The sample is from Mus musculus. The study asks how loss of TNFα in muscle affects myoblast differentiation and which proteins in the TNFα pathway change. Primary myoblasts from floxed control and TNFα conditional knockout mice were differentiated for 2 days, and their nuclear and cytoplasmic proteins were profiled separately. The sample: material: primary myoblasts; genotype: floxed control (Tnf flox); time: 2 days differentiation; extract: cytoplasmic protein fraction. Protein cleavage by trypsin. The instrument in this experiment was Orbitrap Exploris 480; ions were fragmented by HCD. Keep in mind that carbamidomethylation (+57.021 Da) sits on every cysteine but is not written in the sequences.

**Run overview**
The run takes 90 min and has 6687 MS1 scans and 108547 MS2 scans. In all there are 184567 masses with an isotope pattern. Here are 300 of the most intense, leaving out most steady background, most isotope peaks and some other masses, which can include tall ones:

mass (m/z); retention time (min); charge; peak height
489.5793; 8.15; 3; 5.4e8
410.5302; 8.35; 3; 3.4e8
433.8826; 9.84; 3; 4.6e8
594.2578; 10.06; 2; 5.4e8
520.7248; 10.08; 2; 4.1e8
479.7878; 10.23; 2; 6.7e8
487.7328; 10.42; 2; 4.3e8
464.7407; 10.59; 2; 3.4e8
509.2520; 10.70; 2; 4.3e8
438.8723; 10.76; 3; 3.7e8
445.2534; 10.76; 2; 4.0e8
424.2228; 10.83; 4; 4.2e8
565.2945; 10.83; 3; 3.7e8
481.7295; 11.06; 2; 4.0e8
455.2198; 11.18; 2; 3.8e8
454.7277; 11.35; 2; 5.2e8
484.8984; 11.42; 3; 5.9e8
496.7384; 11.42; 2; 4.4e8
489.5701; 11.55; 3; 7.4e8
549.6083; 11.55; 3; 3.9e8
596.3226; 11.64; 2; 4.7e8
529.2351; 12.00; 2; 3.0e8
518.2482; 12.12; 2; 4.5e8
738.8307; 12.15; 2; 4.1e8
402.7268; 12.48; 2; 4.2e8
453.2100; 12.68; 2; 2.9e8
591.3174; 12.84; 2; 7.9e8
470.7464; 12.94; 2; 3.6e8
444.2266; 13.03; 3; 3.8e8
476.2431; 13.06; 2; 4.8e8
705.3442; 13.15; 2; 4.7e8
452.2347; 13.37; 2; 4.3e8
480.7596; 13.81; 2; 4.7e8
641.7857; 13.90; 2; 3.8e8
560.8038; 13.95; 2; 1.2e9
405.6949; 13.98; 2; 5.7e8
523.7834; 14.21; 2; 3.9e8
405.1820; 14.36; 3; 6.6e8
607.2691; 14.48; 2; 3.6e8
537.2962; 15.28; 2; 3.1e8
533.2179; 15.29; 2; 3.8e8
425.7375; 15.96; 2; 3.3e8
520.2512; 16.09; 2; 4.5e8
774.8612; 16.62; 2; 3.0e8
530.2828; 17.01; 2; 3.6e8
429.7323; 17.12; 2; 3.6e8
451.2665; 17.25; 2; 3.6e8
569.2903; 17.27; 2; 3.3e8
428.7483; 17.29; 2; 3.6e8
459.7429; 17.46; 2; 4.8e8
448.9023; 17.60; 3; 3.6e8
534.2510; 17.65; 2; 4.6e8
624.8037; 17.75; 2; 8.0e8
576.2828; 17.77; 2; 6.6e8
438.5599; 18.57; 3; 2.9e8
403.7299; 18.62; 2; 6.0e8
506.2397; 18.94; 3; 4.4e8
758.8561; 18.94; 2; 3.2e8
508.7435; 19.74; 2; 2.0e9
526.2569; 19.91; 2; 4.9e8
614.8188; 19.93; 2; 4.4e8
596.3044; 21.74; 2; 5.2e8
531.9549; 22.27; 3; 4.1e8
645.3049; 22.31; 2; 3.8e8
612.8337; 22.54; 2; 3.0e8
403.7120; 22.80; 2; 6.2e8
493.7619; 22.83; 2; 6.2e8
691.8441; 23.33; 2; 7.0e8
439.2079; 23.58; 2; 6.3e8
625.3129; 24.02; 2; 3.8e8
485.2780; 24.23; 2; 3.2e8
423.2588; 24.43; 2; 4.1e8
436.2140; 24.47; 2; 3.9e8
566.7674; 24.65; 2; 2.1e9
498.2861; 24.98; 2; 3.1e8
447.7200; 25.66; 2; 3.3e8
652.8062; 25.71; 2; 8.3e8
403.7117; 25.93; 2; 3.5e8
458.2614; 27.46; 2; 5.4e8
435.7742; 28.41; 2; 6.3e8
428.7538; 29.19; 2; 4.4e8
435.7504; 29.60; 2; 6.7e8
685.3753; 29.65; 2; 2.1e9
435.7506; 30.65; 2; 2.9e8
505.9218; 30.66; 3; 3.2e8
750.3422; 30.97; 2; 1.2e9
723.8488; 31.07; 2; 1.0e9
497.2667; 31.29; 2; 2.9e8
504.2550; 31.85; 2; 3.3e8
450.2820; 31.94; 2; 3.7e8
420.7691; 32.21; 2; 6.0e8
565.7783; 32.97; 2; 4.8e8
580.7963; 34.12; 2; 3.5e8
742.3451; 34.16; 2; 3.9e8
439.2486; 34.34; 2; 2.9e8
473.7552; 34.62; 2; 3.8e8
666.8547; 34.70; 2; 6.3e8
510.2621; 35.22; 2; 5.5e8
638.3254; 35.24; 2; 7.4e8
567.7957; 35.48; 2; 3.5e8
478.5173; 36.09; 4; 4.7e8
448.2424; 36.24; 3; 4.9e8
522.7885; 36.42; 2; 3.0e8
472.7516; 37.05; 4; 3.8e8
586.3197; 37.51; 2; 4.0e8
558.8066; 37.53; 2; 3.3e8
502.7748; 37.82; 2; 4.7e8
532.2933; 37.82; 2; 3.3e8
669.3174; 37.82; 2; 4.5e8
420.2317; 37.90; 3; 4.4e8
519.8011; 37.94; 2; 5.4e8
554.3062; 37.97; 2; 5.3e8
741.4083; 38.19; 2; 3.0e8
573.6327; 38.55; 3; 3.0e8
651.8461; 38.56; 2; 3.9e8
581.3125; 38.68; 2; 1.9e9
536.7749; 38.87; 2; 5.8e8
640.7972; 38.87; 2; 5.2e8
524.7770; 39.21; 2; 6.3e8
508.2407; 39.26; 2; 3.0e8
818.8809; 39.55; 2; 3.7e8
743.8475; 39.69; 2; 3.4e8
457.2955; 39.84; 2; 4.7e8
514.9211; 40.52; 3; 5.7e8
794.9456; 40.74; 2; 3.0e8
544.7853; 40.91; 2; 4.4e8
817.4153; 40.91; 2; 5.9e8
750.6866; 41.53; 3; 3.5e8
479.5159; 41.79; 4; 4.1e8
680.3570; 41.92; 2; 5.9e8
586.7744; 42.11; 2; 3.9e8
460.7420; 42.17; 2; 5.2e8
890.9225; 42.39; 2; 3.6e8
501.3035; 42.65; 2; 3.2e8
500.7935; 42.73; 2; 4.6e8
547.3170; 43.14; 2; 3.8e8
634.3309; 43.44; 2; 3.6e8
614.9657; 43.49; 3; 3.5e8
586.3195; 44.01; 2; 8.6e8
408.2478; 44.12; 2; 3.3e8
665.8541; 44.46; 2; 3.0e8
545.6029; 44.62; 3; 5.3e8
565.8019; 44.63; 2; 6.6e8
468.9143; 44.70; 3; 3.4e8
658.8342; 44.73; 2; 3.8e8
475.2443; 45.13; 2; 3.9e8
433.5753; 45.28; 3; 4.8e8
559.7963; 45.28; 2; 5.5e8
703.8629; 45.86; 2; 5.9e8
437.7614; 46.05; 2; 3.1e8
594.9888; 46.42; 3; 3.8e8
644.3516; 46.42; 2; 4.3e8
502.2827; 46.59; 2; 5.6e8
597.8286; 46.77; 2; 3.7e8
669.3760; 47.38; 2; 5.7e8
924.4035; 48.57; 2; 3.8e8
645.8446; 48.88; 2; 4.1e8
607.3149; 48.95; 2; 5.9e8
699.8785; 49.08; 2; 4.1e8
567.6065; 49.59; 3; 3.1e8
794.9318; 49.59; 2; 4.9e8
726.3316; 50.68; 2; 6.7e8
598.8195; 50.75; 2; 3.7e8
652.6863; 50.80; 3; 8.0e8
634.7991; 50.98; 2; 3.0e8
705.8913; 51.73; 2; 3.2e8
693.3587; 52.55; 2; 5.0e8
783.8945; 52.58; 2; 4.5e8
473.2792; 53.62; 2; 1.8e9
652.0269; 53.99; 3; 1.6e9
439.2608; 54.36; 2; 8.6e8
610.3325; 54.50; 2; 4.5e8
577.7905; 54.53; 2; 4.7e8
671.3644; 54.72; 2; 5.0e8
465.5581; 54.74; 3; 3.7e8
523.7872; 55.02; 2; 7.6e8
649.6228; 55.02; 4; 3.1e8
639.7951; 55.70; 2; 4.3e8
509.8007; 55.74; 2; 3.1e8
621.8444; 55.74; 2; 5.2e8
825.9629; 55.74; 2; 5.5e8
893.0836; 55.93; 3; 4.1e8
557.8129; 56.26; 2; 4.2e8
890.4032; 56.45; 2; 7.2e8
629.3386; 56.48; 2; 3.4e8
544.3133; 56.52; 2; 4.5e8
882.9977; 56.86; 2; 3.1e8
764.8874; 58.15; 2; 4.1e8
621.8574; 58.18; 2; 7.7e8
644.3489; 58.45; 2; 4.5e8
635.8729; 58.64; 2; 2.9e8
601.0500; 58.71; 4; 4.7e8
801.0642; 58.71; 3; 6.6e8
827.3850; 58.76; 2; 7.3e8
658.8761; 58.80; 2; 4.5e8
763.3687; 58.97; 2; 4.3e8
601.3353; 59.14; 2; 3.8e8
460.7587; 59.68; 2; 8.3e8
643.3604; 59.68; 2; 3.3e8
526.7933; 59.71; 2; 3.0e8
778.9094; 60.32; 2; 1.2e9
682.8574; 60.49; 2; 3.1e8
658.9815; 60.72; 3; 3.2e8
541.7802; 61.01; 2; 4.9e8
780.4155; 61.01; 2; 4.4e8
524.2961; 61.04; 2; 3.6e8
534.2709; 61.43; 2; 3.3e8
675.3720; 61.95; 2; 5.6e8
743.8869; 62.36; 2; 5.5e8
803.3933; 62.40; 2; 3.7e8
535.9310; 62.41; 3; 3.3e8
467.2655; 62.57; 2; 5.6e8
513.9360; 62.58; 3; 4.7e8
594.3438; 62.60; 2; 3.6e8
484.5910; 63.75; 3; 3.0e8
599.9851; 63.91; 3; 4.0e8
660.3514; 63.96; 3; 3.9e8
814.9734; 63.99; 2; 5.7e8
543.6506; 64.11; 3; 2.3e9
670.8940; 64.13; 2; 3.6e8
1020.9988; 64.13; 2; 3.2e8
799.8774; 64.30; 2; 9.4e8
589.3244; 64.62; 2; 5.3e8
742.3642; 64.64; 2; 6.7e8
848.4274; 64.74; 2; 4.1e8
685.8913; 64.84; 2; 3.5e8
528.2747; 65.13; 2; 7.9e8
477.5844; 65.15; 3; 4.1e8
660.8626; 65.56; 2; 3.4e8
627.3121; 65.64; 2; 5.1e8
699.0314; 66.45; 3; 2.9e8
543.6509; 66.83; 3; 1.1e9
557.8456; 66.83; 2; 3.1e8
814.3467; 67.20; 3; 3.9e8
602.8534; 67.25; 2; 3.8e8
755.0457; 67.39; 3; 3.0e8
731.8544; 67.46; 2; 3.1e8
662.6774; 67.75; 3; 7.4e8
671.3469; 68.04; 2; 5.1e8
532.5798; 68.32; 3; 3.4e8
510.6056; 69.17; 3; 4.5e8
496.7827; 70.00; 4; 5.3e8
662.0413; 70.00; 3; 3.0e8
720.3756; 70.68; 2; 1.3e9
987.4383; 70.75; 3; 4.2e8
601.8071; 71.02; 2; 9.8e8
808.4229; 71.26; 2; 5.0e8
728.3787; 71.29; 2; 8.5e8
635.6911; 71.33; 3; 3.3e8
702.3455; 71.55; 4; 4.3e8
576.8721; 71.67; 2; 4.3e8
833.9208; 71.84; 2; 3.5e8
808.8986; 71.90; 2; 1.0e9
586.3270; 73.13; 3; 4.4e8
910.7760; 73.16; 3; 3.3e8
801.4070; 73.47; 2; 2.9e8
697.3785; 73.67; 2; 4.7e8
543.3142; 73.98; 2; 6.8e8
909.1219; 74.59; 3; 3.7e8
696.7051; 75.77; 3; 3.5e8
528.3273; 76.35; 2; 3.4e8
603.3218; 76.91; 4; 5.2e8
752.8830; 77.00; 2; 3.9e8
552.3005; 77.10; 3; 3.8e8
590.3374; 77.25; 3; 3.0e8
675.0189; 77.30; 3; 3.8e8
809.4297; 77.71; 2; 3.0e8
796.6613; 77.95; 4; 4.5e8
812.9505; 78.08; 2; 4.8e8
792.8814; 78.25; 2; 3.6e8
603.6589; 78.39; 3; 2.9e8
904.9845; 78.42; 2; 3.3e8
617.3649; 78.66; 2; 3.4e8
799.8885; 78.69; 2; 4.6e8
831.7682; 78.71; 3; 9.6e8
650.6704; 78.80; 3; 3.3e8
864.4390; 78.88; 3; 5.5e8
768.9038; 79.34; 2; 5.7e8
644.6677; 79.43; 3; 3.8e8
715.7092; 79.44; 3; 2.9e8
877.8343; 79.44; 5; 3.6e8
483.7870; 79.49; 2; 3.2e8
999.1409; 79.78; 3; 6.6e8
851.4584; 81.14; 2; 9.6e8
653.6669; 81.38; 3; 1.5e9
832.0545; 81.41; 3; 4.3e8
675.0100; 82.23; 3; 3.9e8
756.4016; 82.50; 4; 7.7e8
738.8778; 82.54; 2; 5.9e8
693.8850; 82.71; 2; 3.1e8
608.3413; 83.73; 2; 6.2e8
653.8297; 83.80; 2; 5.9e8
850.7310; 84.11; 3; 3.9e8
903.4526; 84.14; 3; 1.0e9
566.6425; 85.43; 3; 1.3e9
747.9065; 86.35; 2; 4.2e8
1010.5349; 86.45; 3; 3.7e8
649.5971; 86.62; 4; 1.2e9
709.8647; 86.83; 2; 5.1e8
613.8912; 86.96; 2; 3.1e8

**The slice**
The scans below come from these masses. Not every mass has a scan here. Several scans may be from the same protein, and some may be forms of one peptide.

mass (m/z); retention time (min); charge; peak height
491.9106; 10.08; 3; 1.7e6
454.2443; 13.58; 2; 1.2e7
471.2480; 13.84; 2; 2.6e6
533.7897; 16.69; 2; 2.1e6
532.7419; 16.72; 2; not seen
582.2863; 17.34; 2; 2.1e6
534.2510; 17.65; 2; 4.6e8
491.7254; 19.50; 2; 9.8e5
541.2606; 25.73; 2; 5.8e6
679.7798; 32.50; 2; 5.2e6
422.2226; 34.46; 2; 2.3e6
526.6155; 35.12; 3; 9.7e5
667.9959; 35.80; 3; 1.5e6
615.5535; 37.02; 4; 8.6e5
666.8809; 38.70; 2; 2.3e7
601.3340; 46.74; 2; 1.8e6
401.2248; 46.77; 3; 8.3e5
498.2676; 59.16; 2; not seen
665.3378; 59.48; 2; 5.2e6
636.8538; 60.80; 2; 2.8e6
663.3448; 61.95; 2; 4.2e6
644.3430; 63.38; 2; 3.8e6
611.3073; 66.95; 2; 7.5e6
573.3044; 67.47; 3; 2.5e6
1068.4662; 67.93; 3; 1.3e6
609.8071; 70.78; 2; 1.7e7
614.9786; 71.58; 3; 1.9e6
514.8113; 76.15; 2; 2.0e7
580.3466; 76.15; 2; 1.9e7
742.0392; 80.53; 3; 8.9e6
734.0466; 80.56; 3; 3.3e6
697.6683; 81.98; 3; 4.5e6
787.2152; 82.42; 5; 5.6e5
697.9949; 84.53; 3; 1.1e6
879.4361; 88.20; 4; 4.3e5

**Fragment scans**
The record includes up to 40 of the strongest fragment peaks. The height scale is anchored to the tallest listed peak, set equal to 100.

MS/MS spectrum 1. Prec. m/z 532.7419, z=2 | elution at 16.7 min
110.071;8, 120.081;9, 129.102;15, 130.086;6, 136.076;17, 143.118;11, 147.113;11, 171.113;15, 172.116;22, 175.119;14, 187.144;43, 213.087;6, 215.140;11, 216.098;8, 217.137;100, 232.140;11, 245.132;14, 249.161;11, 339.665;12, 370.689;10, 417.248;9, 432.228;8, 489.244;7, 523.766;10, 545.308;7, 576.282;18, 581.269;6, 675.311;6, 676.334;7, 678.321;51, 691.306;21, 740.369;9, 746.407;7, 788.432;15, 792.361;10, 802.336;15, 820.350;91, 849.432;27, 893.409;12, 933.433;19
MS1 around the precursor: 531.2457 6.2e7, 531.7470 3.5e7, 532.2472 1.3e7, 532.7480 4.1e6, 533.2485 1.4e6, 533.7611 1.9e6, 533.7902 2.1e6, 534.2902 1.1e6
Peptide: MIEDSGPGMK, 99%
Protein: Vacuolar protein sorting-associated protein 45 (Vps45, P97390)
Peak annotations: y1 147.113, y4 432.228, y5 489.244, y6 576.282, y7 691.306, y8 820.350, y9 933.433, b2 245.132, y1-H2O 129.102, y1-NH3 130.086, y8-H2O 802.336, a2 217.137
Likely also present: VATNPSFDGR, charge 2, m/z 532.26; its peaks: b2 171.113, y1 175.119, y2 232.140, y5 581.269, y6 678.321, y7 792.361, y8 893.409

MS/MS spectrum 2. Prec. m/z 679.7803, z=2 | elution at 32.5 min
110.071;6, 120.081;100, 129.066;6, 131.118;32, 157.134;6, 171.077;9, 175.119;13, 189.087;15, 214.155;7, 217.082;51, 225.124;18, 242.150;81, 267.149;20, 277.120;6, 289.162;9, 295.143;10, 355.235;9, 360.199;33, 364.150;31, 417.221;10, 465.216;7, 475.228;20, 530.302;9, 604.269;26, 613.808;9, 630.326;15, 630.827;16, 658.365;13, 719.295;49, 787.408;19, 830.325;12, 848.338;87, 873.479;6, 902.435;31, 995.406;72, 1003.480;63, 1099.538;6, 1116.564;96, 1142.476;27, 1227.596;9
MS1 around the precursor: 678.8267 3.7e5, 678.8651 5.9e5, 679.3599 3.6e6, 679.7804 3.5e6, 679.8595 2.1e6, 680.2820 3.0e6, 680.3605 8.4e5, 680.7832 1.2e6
Peptide: TDFFEDEN[+0.9840]GQR, 99%
Protein: Fatty acid CoA ligase Acsl3 (Acsl3, Q9CZW4)
Peak annotations: y1 175.119, y3 360.199, y4 475.228, y5 604.269, y6 719.295, y7 848.338, y8 995.406, y9 1142.476, b2 217.082, b3 364.150, y7-H2O 830.325, a2 189.087, int. FF-CO 267.149, int. FE 277.120, int. FF 295.143, immonium F 120.081

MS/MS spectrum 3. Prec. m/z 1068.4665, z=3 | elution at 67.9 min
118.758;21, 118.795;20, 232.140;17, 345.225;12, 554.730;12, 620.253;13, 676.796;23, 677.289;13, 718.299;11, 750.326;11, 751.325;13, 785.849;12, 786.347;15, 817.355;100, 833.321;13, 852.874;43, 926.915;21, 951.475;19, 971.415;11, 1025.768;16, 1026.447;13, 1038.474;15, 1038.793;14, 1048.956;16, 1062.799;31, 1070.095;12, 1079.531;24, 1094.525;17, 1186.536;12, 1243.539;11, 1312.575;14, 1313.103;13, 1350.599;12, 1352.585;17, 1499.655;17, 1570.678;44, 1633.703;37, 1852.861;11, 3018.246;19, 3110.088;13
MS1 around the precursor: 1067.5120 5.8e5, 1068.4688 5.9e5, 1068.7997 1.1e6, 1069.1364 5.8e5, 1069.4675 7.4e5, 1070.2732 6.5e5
Peptide: KYCEHDFQMLFAPCCHQCGEFIIGR, 90%
Protein: LIM and senescent cell antigen-like-containing domain protein 1 (Lims1, Q99JW4)
Peak annotations: y2 232.140, y3 345.225, y8 951.475, y9 1079.531, y13 1633.703, y13++ 817.355, y14++ 852.874, y20++ 1243.539, y23+++ 971.415, y24+++ 1025.768, b5 718.299, b6 833.321, b8++ 554.730, b9++ 620.253, b10 1352.585, b10++ 676.796, b11 1499.655, b11++ 750.326, b12 1570.678, b12++ 785.849, prec-NH3+++ 1062.799, b12++ isotope 786.347

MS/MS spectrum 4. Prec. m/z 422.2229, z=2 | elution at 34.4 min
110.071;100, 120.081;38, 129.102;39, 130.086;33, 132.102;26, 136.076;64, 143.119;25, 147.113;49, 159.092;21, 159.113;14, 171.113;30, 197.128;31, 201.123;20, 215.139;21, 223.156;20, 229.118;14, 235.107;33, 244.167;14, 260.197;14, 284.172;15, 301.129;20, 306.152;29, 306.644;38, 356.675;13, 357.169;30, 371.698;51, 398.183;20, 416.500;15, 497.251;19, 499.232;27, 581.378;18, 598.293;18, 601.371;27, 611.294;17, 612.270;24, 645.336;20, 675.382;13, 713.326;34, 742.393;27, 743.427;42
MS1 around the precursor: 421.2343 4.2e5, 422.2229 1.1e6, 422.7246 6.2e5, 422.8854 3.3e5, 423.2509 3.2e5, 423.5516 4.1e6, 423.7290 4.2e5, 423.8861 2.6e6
Peptide: TPYHVNL, 95%
Protein: Proteasome subunit beta type-2 (Psmb2, Q9R1P3)
Peak annotations: y1 132.102, y5 645.336, y6 742.393, y6++ 371.698, b4 499.232, b5 598.293, b6++ 356.675, y2-NH3 229.118, a2 171.113, int. PYH 398.183, int. PYHV 497.251, int. PYHVN 611.294, immonium H 110.071, immonium Y 136.076

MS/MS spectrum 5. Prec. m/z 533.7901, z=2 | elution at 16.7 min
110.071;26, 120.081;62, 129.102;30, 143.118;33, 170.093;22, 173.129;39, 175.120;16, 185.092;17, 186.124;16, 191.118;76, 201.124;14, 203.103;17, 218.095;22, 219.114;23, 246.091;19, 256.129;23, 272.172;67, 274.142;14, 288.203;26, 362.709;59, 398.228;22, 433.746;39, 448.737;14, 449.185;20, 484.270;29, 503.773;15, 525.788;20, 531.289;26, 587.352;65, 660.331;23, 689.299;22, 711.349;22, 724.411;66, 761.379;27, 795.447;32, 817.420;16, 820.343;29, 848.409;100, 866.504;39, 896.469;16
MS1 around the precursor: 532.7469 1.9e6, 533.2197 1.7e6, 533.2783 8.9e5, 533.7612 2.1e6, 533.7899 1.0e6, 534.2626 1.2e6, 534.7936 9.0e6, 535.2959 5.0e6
Peptide: GLGKYICQK, 90%
Protein: LIM and senescent cell antigen-like-containing domain protein 1 (Lims1, Q99JW4)
Peak annotations: y5 711.349, y7 896.469, y7++ 448.737, y1-H2O 129.102, a2 143.118

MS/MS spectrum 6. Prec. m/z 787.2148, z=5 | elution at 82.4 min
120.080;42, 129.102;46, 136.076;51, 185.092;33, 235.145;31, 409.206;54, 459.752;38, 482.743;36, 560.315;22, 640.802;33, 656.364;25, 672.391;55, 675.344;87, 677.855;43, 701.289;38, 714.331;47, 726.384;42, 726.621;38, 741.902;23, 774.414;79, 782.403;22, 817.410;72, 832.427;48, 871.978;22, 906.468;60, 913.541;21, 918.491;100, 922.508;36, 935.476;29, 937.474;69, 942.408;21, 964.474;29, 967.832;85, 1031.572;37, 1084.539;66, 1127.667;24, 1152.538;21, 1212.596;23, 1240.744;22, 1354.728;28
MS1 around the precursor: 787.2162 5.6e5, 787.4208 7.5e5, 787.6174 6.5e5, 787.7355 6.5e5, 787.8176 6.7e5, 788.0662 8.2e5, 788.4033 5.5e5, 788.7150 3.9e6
Peptide: YVKPTLTDLPSPSSETAHDECLHLLTLLQPTLVDK, 60%
Protein: Interferon-induced helicase C domain-containing protein 1 (Ifih1, Q8R5F7), if the peptide is right
Peak annotations: y6 672.391, y8 913.541, y10 1127.667, y11 1240.744, y24+++ 906.468, y25+++ 935.476, y26+++ 967.832, b8 918.491, b8++ 459.752, b9 1031.572, y1-H2O 129.102, b22-H2O++ 1212.596, a2 235.145, immonium Y 136.076

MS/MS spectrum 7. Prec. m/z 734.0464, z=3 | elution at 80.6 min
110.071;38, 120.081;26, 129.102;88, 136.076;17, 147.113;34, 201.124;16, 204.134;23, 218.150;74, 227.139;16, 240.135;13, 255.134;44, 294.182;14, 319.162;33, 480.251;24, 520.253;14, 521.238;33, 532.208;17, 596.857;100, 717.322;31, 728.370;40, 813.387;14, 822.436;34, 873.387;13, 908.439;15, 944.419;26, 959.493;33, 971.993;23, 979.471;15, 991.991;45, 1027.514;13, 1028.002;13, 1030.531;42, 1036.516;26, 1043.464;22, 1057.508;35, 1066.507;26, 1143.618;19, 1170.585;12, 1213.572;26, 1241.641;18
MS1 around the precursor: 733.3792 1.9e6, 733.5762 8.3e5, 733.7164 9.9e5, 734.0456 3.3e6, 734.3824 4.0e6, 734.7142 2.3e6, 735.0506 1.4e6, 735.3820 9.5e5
Peptide: KEEEDLEALIAHFQTLDAK, 99%
Protein: Kelch domain-containing protein 4 (Klhdc4, Q921I2)
Peak annotations: y1 147.113, y2 218.150, y7 822.436, y8 959.493, y8++ 480.251, y9 1030.531, y10 1143.618, y17++ 971.993, y18++ 1036.516, b7 873.387, b8 944.419, b9 1057.508, b10 1170.585, b11 1241.641, b17++ 991.991, b18++ 1027.514, y1-H2O 129.102, y2-NH3 201.124, y18-NH3++ 1028.002, b2-H2O 240.135, b9-H2O++ 520.253, prec-NH3+++ 728.370, immonium H 110.071, immonium F 120.081

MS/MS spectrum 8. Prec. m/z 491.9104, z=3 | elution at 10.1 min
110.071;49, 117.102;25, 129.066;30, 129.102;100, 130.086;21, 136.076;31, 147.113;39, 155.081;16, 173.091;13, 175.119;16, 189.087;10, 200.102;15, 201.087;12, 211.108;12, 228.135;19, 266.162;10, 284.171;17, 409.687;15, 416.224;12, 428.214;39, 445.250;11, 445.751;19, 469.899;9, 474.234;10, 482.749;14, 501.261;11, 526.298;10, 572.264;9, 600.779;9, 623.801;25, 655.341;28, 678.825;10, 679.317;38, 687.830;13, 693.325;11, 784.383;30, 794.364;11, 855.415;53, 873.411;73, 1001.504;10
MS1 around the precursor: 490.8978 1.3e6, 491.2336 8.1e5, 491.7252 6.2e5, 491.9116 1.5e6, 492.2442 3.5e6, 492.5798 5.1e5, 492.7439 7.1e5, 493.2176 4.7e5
Peptide: VQNMKPEEYAHK, 99%
Protein: Interferon-induced helicase C domain-containing protein 1 (Ifih1, Q8R5F7)
Peak annotations: y1 147.113, y2 284.171, y7 873.411, y8 1001.504, y8++ 501.261, y10++ 623.801, y11++ 687.830, b2 228.135, y1-H2O 129.102, y1-NH3 130.086, y2-H2O 266.162, y7-H2O 855.415, y11-H2O++ 678.825, y11-NH3++ 679.317, b2-NH3 211.108, immonium H 110.071, immonium Y 136.076

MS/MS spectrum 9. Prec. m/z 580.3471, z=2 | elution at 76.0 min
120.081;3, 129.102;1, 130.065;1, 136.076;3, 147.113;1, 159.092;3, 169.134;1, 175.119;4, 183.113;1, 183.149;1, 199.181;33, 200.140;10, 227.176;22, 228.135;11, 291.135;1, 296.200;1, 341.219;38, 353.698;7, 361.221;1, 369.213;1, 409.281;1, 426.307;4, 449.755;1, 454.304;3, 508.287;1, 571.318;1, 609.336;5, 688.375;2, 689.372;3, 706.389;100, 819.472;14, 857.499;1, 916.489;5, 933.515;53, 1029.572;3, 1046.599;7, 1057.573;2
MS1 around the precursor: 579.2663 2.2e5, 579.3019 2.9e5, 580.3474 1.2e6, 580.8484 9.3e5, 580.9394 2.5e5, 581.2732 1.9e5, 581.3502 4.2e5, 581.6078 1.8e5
Peptide: ILNLPTFSVR, 99%
Protein: Proteasome subunit beta type-2 (Psmb2, Q9R1P3)
Peak annotations: y1 175.119, y3 361.221, y4 508.287, y5 609.336, y6 706.389, y6++ 353.698, y7 819.472, y8 933.515, y9 1046.599, b2 227.176, b3 341.219, b4 454.304, y6-H2O 688.375, y8-NH3 916.489, y9-NH3 1029.572, a2 199.181, a4 426.307, int. LN-CO 200.140, int. LN 228.135, immonium F 120.081

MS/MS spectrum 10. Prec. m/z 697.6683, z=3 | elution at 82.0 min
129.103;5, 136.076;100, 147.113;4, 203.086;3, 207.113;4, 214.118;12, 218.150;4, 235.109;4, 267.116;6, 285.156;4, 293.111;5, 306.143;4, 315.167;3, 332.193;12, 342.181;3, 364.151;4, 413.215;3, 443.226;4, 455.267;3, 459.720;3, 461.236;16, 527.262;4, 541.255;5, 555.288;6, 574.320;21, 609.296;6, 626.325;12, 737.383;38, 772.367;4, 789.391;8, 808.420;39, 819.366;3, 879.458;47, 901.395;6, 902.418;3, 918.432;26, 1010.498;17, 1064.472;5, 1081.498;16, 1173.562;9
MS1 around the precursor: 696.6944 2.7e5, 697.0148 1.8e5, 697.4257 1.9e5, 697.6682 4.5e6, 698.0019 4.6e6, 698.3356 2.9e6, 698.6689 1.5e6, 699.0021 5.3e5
Peptide: VNAQAAAYEYMAAYIENAK, 99%
Protein: COP9 signalosome complex subunit 5 (Cops5, O35864)
Peak annotations: y1 147.113, y2 218.150, y3 332.193, y4 461.236, y5 574.320, y6 737.383, y7 808.420, y8 879.458, y9 1010.498, y10 1173.562, b2 214.118, b3 285.156, b4 413.215, b6 555.288, b7 626.325, b8 789.391, b9 918.432, b10 1081.498, y1-H2O 129.103, y3-NH3 315.167, y4-H2O 443.226, b7-NH3 609.296, b8-NH3 772.367, b10-NH3 1064.472, int. MA 203.086, int. AY-CO 207.113, int. AY 235.109, int. YE 293.111, int. AAY 306.143, int. AYE 364.151, immonium Y 136.076

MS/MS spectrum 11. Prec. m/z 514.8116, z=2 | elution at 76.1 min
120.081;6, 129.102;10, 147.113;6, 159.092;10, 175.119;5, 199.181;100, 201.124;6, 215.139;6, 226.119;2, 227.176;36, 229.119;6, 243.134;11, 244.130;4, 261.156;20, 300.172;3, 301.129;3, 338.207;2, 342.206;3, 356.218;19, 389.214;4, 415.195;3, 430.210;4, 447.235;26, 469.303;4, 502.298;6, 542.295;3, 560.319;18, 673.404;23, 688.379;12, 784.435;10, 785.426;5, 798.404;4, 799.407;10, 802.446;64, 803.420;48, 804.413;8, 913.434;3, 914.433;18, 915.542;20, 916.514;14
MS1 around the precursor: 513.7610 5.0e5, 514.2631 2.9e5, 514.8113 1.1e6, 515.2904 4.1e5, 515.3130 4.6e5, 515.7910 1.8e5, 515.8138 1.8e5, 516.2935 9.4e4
Peptide: LLELLWNK, 99%
Protein: COP9 signalosome complex subunit 5 (Cops5, O35864)
Peak annotations: y1 147.113, y2 261.156, y3 447.235, y4 560.319, y5 673.404, y6 802.446, b2 227.176, b3 356.218, b4 469.303, y1-H2O 129.102, y2-NH3 244.130, y3-NH3 430.210, y6-H2O 784.435, y6-NH3 785.426, b3-H2O 338.207, a2 199.181, int. LE-CO 215.139, int. LE 243.134, int. LW 300.172, int. WN 301.129, int. ELLW 542.295, immonium W 159.092

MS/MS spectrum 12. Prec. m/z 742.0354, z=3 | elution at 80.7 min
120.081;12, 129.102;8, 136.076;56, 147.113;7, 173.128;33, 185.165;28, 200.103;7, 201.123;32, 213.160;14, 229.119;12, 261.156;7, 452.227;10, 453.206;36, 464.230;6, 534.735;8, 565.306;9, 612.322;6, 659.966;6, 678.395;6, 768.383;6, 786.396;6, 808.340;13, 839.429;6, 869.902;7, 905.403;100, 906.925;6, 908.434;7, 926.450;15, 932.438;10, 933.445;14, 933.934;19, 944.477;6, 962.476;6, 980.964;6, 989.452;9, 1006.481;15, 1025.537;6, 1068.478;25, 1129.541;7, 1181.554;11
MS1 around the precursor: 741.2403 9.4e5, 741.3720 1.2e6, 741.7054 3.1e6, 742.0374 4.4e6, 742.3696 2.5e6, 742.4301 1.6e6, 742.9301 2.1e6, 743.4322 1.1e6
Peptide: SINSVDGLASVLYPGCDTLDK, 90%
Protein: Fatty acid CoA ligase Acsl3 (Acsl3, Q9CZW4)
Peak annotations: y1 147.113, y7 808.340, y8 905.403, y8++ 453.206, y9 1068.478, y9++ 534.735, y10 1181.554, b2 201.123, b8 786.396, b10 944.477, y1-H2O 129.102, b8-H2O 768.383, b9-H2O 839.429, b10-H2O 926.450, b11-H2O 1025.537, a2 173.128, int. VL-CO 185.165, int. VL 213.160, int. LD 229.119, immonium Y 136.076

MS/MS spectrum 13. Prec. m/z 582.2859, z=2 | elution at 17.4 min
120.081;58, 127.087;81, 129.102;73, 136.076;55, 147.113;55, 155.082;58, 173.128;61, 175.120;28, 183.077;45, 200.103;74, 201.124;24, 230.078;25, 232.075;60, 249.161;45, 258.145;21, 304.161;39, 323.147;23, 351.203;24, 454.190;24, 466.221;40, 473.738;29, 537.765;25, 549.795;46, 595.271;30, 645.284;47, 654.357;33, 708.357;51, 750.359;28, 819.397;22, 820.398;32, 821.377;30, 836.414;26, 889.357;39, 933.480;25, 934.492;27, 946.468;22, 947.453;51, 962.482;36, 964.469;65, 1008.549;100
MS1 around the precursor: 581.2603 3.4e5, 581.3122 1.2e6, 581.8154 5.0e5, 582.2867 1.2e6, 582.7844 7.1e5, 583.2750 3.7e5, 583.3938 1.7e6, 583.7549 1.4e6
Peptide: AQQQLEN[+0.9840]GFK, 90%
Protein: Cdc42-interacting protein 4 (Trip10, Q8CJ53)
Peak annotations: y1 147.113, y3 351.203, y5 595.271, y6 708.357, y7 836.414, y8 964.469, b2 200.103, y1-H2O 129.102, y8-H2O 946.468, y8-NH3 947.453, y8-H2O++ 473.738, y9-H2O++ 537.765, b2-NH3 183.077, immonium F 120.081

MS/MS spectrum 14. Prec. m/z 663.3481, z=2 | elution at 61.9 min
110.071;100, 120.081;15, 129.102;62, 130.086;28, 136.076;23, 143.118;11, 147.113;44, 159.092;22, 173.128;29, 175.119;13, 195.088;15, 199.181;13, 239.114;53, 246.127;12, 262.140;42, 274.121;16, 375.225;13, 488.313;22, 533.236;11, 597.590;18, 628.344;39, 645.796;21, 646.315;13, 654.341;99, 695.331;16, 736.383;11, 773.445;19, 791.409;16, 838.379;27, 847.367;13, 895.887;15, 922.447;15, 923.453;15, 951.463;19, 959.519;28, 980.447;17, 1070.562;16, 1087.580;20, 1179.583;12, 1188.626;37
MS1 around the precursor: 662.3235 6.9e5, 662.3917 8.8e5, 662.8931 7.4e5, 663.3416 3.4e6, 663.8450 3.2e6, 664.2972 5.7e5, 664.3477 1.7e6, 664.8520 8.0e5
Peptide: HTQWGLDLLDK, 99%
Protein: Cdc42-interacting protein 4 (Trip10, Q8CJ53)
Peak annotations: y1 147.113, y2 262.140, y3 375.225, y4 488.313, y7 773.445, y8 959.519, y9 1087.580, y10 1188.626, b2 239.114, b7 838.379, b8 951.463, b10 1179.583, y1-H2O 129.102, y1-NH3 130.086, y9-NH3 1070.562, prec-H2O++ 654.341, immonium H 110.071, immonium W 159.092

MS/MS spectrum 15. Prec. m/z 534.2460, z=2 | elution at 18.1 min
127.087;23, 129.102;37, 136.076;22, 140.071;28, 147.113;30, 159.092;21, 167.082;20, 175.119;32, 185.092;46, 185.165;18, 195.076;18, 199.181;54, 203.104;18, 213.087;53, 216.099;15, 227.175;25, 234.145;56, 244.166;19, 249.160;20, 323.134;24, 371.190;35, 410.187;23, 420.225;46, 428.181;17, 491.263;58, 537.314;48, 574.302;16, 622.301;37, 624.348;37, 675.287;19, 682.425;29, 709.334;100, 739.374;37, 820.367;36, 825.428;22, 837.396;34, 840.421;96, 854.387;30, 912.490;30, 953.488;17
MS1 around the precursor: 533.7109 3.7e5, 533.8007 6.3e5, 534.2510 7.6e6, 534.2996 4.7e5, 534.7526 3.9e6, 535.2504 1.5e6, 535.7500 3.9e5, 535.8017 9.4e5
Peptide: ETQSMAWSK, 99%
Protein: Mitochondrial import inner membrane translocase subunit Tim23 (Timm23, Q9WTQ8)
Peak annotations: y1 147.113, y2 234.145, y3 420.225, y4 491.263, y5 622.301, y6 709.334, y7 837.396, y1-H2O 129.102, y7-NH3 820.367, b2-H2O 213.087, b4-H2O 428.181, a2 203.104, immonium W 159.092

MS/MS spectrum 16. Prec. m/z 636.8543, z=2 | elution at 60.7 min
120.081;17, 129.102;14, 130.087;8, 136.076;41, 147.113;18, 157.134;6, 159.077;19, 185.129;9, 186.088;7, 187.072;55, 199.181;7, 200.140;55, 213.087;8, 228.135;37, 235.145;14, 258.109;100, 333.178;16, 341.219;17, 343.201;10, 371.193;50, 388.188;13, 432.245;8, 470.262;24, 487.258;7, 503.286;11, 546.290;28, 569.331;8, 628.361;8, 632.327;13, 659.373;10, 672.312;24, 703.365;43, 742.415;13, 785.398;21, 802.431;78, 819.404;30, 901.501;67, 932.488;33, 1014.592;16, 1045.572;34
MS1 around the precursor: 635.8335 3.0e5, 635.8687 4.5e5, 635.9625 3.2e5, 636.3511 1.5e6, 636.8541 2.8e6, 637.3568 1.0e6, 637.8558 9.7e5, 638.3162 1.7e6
Peptide: NIIICLPTGSGK, 99%
Protein: Interferon-induced helicase C domain-containing protein 1 (Ifih1, Q8R5F7)
Peak annotations: y1 147.113, y6 546.290, y7 659.373, y8 819.404, y9 932.488, y10 1045.572, b2 228.135, b3 341.219, y1-H2O 129.102, y1-NH3 130.087, a2 200.140
Likely also present: DAALVVAEAVADK, charge 2, m/z 636.35; its peaks: b2 187.072, b3 258.109, y3 333.178, b4 371.193, y4 432.245, b5 470.262, y5 503.286, b6 569.331, y6 632.327, y7 703.365, y8 802.431, y9 901.501

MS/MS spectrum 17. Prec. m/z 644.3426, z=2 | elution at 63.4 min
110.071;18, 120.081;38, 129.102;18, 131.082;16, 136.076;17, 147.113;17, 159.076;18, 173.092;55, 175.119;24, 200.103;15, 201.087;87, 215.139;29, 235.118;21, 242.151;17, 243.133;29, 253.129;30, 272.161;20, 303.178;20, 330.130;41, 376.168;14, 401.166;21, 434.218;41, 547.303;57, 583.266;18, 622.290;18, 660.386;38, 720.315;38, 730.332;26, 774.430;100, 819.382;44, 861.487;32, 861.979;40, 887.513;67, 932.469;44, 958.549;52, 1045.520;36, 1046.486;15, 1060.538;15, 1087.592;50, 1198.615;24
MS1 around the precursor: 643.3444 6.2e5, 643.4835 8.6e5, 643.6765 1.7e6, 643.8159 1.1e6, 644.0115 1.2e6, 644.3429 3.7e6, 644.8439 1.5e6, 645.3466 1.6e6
Peptide: AEEALNLLMQR, 99%
Protein: CD109 antigen (Cd109, Q8R422)
Peak annotations: y1 175.119, y2 303.178, y3 434.218, y4 547.303, y5 660.386, y6 774.430, y7 887.513, y8 958.549, y9 1087.592, b2 201.087, b3 330.130, b4 401.166, y10-H2O 1198.615, a2 173.092

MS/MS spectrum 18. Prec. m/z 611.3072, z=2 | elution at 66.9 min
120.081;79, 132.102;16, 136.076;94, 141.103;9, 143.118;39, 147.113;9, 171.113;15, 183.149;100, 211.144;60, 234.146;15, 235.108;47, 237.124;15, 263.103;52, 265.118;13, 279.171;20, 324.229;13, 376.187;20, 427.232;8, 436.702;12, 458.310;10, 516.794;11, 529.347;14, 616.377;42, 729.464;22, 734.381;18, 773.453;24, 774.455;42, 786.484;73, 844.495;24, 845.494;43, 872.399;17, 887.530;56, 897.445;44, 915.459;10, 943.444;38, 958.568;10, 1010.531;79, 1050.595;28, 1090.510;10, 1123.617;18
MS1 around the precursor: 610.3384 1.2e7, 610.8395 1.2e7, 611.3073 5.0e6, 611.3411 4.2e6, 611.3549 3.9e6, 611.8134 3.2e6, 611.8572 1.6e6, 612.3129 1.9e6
Peptide: APFAAHGYGAFL, 40%
Protein: Proteasome subunit beta type-2 (Psmb2, Q9R1P3), if the peptide is right
Peak annotations: y1 132.102, y2 279.171, b9 872.399, b9++ 436.702, b10 943.444, b11 1090.510, a2 141.103, immonium F 120.081, immonium Y 136.076

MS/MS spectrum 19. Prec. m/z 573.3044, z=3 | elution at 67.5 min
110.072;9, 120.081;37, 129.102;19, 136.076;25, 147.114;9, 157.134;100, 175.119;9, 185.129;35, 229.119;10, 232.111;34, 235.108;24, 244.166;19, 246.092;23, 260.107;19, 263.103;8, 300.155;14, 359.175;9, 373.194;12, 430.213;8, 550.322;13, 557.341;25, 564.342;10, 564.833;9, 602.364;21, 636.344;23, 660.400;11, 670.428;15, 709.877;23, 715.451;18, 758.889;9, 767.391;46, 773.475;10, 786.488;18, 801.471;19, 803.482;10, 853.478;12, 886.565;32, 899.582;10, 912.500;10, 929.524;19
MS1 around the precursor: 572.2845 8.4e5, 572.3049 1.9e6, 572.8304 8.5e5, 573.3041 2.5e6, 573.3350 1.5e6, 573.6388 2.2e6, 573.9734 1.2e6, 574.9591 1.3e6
Peptide: ALDFGN[+0.9840]GLQMLGQKPK, 95%
Protein: Fatty acid CoA ligase Acsl3 (Acsl3, Q9CZW4)
Peak annotations: y1 147.114, y2 244.166, y5 557.341, y6 670.428, y7 801.471, y8 929.524, y10++ 550.322, y12++ 636.344, y13++ 709.877, y14++ 767.391, b2 185.129, b3 300.155, y1-H2O 129.102, y8-NH3 912.500, a2 157.134, int. LD 229.119, int. QM-CO 232.111, int. DF-CO 235.108, int. QM 260.107, int. DF 263.103, int. GLQM 430.213, immonium F 120.081

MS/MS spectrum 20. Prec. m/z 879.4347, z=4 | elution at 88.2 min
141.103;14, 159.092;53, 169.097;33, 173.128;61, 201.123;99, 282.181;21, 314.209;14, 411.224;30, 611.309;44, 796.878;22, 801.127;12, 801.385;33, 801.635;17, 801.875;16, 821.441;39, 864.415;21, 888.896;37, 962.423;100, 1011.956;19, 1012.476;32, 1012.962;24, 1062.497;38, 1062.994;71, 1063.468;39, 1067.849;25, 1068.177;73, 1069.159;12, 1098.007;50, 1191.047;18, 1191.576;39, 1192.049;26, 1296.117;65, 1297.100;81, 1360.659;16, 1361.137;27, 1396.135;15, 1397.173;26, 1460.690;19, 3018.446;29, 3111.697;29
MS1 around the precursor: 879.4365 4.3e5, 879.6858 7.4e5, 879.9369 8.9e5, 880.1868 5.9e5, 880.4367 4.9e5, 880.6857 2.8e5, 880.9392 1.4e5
Peptide: SLLPALEAEPLWATVFSSQSHHEVTMSYPMR, 90%
Protein: N-sulfoglucosamine sulfohydrolase (Sgsh, Q9JHK6)
Peak annotations: y13++ 801.875, y15++ 888.896, y16++ 962.423, y17++ 1011.956, y18++ 1062.497, y19++ 1098.007, y20++ 1191.047, y22++ 1296.117, y22+++ 864.415, y23++ 1360.659, y24++ 1396.135, y25++ 1460.690, y28+++ 1067.849, b2 201.123, b3 314.209, a2 173.128, int. PA-CO 141.103, int. PA 169.097, int. LPA 282.181, int. PALE 411.224, int. PALEAE 611.309, immonium W 159.092, y18++ isotope 1062.994, y28+++ isotope 1068.177

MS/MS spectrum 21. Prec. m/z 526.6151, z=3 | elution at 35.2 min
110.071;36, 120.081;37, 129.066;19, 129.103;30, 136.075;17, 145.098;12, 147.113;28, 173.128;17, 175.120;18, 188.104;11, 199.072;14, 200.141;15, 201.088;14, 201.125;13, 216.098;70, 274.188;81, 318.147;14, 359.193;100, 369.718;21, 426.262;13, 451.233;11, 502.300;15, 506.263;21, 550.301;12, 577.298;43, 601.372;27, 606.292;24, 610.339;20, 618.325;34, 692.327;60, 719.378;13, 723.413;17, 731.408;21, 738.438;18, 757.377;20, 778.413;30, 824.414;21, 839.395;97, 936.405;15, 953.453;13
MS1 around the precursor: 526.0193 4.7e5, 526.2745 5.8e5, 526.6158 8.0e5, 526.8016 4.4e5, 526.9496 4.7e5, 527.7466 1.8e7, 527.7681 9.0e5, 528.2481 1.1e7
Peptide: KYNEALQINDTIR, 90%
Protein: Interferon-induced helicase C domain-containing protein 1 (Ifih1, Q8R5F7)
Peak annotations: y1 175.120, y5 618.325, y6 731.408, b5 606.292, b6 719.378, immonium Y 136.075

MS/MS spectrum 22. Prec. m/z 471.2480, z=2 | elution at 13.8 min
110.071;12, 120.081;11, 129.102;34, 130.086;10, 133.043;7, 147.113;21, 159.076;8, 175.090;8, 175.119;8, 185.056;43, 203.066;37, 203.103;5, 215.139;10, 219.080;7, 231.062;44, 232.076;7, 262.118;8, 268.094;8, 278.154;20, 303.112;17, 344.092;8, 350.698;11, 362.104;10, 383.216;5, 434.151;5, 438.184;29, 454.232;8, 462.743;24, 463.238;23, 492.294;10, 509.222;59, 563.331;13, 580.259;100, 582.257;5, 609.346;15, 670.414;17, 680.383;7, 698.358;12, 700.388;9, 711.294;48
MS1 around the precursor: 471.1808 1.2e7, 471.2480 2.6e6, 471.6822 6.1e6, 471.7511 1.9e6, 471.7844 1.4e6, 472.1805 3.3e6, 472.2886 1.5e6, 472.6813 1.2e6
Peptide: TEQHWLK, 50%; else ELSDIAHR picked at isotope +1, 5%
More than one sequence is compatible with the scan.
Protein: Kelch domain-containing protein 4 (Klhdc4, Q921I2), if the peptide is right
Peak annotations under the best match: y1 147.113, y1-H2O 129.102, y1-NH3 130.086, a2 203.103, immonium H 110.071

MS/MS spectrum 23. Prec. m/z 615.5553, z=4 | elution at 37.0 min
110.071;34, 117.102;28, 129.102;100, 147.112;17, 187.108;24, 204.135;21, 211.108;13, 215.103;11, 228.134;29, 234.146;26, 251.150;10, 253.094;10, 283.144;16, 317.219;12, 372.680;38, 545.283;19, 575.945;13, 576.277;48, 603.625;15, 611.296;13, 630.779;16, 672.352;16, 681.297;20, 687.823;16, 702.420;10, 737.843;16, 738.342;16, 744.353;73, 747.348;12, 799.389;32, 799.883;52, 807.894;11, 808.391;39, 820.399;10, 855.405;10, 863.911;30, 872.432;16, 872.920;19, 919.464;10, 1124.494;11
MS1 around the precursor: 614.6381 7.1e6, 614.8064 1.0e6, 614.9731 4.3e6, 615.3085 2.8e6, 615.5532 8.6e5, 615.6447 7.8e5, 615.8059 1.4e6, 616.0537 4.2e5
Peptide: DVDKGTQHSDMFLLKPAEGGEGK, 90%
Protein: Kelch domain-containing protein 4 (Klhdc4, Q921I2)
Peak annotations: y1 147.112, y2 204.135, y9 872.432, b2 215.103, b7 744.353, b7++ 372.680, b12++ 681.297, b13++ 737.843, y1-H2O 129.102, y9-NH3 855.405, a2 187.108, prec-NH3++++ 611.296, prec+++ 820.399, immonium H 110.071, b13++ isotope 738.342

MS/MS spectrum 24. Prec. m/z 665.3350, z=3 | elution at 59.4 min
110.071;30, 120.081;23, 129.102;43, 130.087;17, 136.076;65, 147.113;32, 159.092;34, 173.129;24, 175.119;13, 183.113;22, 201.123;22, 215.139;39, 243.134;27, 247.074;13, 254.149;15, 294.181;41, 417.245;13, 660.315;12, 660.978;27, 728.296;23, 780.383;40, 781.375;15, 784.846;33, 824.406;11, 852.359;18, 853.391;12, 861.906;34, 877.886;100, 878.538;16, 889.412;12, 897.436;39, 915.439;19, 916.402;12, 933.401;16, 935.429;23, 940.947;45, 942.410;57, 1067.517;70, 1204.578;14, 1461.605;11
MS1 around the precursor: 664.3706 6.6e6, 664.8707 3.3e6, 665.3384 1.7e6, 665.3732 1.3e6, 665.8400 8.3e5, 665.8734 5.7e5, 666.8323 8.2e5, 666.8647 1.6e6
Peptide: ISAYGALNHPYFQDLER, 99%
Protein: Cyclin-dependent kinase 6 (Cdk6, Q64261)
Peak annotations: y1 175.119, y3 417.245, y8 1067.517, y9 1204.578, y13++ 780.383, y14++ 861.906, y15++ 897.436, y16++ 940.947, b2 201.123, y14-NH3++ 853.391, b2-H2O 183.113, b3-H2O 254.149, a2 173.129, int. LE-CO 215.139, int. LE 243.134, immonium H 110.071, immonium F 120.081, immonium Y 136.076

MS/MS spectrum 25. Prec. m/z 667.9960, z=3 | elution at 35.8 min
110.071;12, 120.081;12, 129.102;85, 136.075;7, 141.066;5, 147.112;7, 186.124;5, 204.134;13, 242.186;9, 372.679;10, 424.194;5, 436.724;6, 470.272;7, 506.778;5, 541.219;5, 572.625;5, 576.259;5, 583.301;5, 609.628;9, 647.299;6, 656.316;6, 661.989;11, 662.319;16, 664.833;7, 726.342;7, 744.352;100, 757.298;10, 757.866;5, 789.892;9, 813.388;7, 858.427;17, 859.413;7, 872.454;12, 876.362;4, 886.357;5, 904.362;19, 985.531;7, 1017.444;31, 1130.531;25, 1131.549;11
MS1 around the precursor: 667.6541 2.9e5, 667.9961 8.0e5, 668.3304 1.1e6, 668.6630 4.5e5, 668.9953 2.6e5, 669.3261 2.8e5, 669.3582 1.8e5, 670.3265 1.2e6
Peptide: GTQHSDMFLLKPAEGGEGK, 99%
Protein: Kelch domain-containing protein 4 (Klhdc4, Q921I2)
Peak annotations: y1 147.112, y2 204.134, y6 576.259, y7 647.299, y8 744.352, y8++ 372.679, y9 872.454, y9++ 436.724, y10 985.531, y15++ 789.892, y16++ 858.427, b4 424.194, b7 757.298, b8 904.362, b9 1017.444, b10 1130.531, y1-H2O 129.102, y2-H2O 186.124, y8-H2O 726.342, b2-H2O 141.066, b8-H2O 886.357, a8 876.362, prec-H2O+++ 661.989, prec-NH3+++ 662.319, int. LK 242.186, immonium H 110.071, immonium F 120.081

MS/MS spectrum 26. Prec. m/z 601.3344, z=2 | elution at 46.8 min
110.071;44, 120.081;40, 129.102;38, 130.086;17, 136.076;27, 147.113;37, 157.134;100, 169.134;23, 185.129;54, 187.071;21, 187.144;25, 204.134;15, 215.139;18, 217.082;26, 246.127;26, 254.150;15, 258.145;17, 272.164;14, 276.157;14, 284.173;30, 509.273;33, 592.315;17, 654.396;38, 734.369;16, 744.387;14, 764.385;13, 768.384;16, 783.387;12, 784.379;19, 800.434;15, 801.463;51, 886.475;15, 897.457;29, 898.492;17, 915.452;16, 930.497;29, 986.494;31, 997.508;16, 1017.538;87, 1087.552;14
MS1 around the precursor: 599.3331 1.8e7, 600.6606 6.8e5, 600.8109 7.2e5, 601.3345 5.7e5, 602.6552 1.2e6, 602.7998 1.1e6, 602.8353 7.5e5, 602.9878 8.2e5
Peptide: ALSEFSALVHK, 99%
Protein: CD109 antigen (Cd109, Q8R422)
Peak annotations: y1 147.113, y2 284.173, y6 654.396, y7 801.463, y9 1017.538, y9++ 509.273, b2 185.129, b3 272.164, y1-H2O 129.102, y1-NH3 130.086, b3-H2O 254.150, a2 157.134, int. SE 217.082, immonium H 110.071, immonium F 120.081

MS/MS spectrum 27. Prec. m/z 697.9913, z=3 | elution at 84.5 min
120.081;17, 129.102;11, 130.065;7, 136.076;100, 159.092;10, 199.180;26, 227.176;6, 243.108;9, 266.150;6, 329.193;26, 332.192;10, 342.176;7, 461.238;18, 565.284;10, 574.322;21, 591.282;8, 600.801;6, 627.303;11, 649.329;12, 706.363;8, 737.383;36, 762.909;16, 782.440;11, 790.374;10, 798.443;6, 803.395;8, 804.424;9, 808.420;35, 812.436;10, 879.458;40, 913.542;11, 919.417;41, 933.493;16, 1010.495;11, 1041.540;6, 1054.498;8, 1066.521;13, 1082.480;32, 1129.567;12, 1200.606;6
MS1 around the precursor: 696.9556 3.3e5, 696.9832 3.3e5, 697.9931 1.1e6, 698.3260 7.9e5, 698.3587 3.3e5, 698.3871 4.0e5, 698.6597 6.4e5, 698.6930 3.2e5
Compared with scan 10, the neutral mass is about 0.97 Da heavier. Recurring here: scan 10's y3, y4, y5, y6, y7, y8 and y9. Shifted by that mass: scan 10's b7 to 627.303, b8 to 790.374, b9 to 919.417, b10 to 1082.480.
Peptide: VN[+0.9840]AQAAAYEYMAAYIENAK, 85%
Protein: COP9 signalosome complex subunit 5 (Cops5, O35864)
Peak annotations: y3 332.192, y4 461.238, y5 574.322, y6 737.383, y7 808.420, y8 879.458, y9 1010.495, b7 627.303, b8 790.374, b9 919.417, b10 1082.480, y1-H2O 129.102, int. AQAA 342.176, immonium Y 136.076

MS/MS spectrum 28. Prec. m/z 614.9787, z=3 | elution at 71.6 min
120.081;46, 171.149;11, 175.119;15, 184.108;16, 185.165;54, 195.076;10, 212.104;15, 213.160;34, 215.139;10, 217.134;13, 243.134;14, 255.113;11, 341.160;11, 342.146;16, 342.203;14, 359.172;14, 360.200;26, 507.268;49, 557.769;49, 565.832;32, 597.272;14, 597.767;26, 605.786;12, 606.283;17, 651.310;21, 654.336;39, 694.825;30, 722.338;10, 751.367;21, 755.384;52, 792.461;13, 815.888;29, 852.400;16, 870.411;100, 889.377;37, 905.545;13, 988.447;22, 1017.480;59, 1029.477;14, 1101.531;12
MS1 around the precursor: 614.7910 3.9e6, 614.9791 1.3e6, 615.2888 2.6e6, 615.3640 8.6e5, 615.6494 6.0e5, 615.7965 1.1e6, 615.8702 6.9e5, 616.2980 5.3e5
Peptide: VLELSAELVCLSHGCR, 99%
Protein: Fatty acid CoA ligase Acsl3 (Acsl3, Q9CZW4)
Peak annotations: y1 175.119, y7 889.377, y8 988.447, y9 1101.531, y11++ 651.310, y12++ 694.825, y13++ 751.367, y14++ 815.888, b2 213.160, b3 342.203, a2 185.165

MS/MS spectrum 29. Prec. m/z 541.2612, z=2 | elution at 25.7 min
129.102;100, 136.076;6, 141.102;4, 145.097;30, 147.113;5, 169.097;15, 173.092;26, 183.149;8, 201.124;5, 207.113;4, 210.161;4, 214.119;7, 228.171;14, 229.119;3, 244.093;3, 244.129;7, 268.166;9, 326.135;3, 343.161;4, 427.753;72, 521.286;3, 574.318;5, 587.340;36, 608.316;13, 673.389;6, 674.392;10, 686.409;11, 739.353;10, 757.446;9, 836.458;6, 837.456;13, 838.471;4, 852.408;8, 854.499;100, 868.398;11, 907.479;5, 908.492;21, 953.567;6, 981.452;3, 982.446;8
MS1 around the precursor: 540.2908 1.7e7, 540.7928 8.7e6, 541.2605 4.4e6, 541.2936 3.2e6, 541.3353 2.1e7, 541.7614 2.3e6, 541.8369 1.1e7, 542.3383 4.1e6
Peptide: VNEMSAFQR, 90%
Protein: Fatty acid CoA ligase Acsl3 (Acsl3, Q9CZW4)
Peak annotations: y4 521.286, y5 608.316, y6 739.353, y7 868.398, y8 982.446, b2 214.119, b3 343.161, b3-NH3 326.135
Likely also present: KVPAVPETLK, charge 2, m/z 541.33; its peaks: y1 147.113, b2 228.171, y5 587.340, y6 686.409, y7 757.446, y8 854.499, y9 953.567

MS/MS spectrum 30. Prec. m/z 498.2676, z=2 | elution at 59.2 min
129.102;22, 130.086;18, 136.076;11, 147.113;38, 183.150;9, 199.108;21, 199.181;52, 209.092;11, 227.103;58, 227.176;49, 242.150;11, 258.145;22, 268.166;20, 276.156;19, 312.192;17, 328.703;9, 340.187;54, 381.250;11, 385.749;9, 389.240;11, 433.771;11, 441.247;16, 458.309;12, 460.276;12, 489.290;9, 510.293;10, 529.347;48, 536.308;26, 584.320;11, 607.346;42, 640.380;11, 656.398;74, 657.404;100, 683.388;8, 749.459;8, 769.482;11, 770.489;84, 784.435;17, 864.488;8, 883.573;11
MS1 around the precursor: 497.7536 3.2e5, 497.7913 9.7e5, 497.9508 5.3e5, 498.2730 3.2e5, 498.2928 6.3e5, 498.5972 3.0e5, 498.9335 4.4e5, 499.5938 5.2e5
Peptide: MDYLAALAK, 70%
Protein: Proteasome subunit beta type-2 (Psmb2, Q9R1P3), if the peptide is right
Peak annotations: y1 147.113, y7 749.459, y8 864.488, y1-H2O 129.102, y1-NH3 130.086, immonium Y 136.076

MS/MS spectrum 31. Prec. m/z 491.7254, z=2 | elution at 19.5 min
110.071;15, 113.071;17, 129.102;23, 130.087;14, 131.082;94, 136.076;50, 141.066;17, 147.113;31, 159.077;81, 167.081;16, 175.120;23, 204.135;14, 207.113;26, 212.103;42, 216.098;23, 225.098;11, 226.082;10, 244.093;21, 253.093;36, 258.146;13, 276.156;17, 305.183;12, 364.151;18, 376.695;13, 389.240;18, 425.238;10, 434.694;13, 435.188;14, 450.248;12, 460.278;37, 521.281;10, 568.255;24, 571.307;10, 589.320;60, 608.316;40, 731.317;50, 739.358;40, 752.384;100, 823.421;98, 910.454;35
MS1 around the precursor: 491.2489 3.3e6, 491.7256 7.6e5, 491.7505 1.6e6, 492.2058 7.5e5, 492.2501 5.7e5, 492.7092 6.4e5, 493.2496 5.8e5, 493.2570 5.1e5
Compared with scan 29, this peptide measures about 99.07 Da lighter. Shared peaks include scan 29's y4, y5 and y6. Moved by the same mass: that scan's b3 to 244.093 (b2 here).
Peptide: NEMSAFQR, 90%
Protein: Fatty acid CoA ligase Acsl3 (Acsl3, Q9CZW4)
Peak annotations: y1 175.120, y3 450.248, y4 521.281, y5 608.316, y6 739.358, b2 244.093, b2-H2O 226.082, a2 216.098

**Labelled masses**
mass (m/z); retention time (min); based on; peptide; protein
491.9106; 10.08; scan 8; VQNMKPEEYAHK; Ifih1
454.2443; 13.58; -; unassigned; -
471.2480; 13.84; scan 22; TEQHWLK (only a guess); Klhdc4, if the peptide is right
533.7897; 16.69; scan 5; GLGKYICQK; Lims1
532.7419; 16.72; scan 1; MIEDSGPGMK; Vps45
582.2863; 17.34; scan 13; AQQQLEN[+0.9840]GFK; Trip10
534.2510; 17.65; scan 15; ETQSMAWSK; Timm23
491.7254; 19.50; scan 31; NEMSAFQR; Acsl3
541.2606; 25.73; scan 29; VNEMSAFQR; Acsl3
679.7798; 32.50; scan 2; TDFFEDEN[+0.9840]GQR; Acsl3
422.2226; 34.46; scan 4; TPYHVNL; Psmb2
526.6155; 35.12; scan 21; KYNEALQINDTIR; Ifih1
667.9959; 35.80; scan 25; GTQHSDMFLLKPAEGGEGK; Klhdc4
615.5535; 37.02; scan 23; DVDKGTQHSDMFLLKPAEGGEGK; Klhdc4
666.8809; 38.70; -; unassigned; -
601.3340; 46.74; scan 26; ALSEFSALVHK; Cd109
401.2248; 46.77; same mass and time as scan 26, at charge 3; ALSEFSALVHK; Cd109
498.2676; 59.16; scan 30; MDYLAALAK (uncertain); Psmb2, if the peptide is right
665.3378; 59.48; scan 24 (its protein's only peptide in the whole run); ISAYGALNHPYFQDLER; Cdk6 (rests on one peptide)
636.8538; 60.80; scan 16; NIIICLPTGSGK; Ifih1
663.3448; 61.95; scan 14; HTQWGLDLLDK; Trip10
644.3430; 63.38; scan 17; AEEALNLLMQR; Cd109
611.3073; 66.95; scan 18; APFAAHGYGAFL (only a guess); Psmb2, if the peptide is right
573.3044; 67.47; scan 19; ALDFGN[+0.9840]GLQMLGQKPK; Acsl3
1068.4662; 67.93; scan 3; KYCEHDFQMLFAPCCHQCGEFIIGR; Lims1
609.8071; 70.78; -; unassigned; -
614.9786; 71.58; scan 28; VLELSAELVCLSHGCR; Acsl3
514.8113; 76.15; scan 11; LLELLWNK; Cops5
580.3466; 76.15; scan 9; ILNLPTFSVR; Psmb2
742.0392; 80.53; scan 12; SINSVDGLASVLYPGCDTLDK; Acsl3
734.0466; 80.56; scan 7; KEEEDLEALIAHFQTLDAK; Klhdc4
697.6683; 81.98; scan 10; VNAQAAAYEYMAAYIENAK; Cops5
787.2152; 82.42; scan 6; YVKPTLTDLPSPSSETAHDECLHLLTLLQPTLVDK (uncertain); Ifih1, if the peptide is right
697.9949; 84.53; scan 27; VN[+0.9840]AQAAAYEYMAAYIENAK; Cops5
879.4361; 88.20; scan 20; SLLPALEAEPLWATVFSSQSHHEVTMSYPMR; Sgsh

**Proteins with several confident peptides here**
- Scans 2, 12, 19, 28, 29 and 31: 6 peptides of Fatty acid CoA ligase Acsl3 (Acsl3, Q9CZW4). These scans cover residues 70-90, 144-159, 333-348, 398-406 and 548-558 of its 720 residues.
- Scans 3 and 5: 2 peptides of LIM and senescent cell antigen-like-containing domain protein 1 (Lims1, Q99JW4). These scans cover residues 57-81 and 129-137 of its 325 residues.
- Scans 4 and 9: 2 peptides of Proteasome subunit beta type-2 (Psmb2, Q9R1P3). These scans cover residues 96-102 and 172-181 of its 201 residues. Scans 18 and 30 may belong here too.
- Scans 7, 23 and 25: 3 peptides of Kelch domain-containing protein 4 (Klhdc4, Q921I2). These scans cover residues 31-49 and 258-280 of its 584 residues. Scan 22 may belong here too.
- Scans 8, 16 and 21: 3 peptides of Interferon-induced helicase C domain-containing protein 1 (Ifih1, Q8R5F7). These scans cover residues 325-336, 607-619 and 861-872 of its 1025 residues. Scan 6 may belong here too.
- Scans 10, 11 and 27: 2 peptides of COP9 signalosome complex subunit 5 (Cops5, O35864). These scans cover residues 107-125 and 237-244 of its 334 residues.
- Scans 13 and 14: 2 peptides of Cdc42-interacting protein 4 (Trip10, Q8CJ53). These scans cover residues 17-27 and 123-132 of its 603 residues.
- Scans 17 and 26: 2 peptides of CD109 antigen (Cd109, Q8R422). These scans cover residues 1106-1116 and 1191-1201 of its 1442 residues.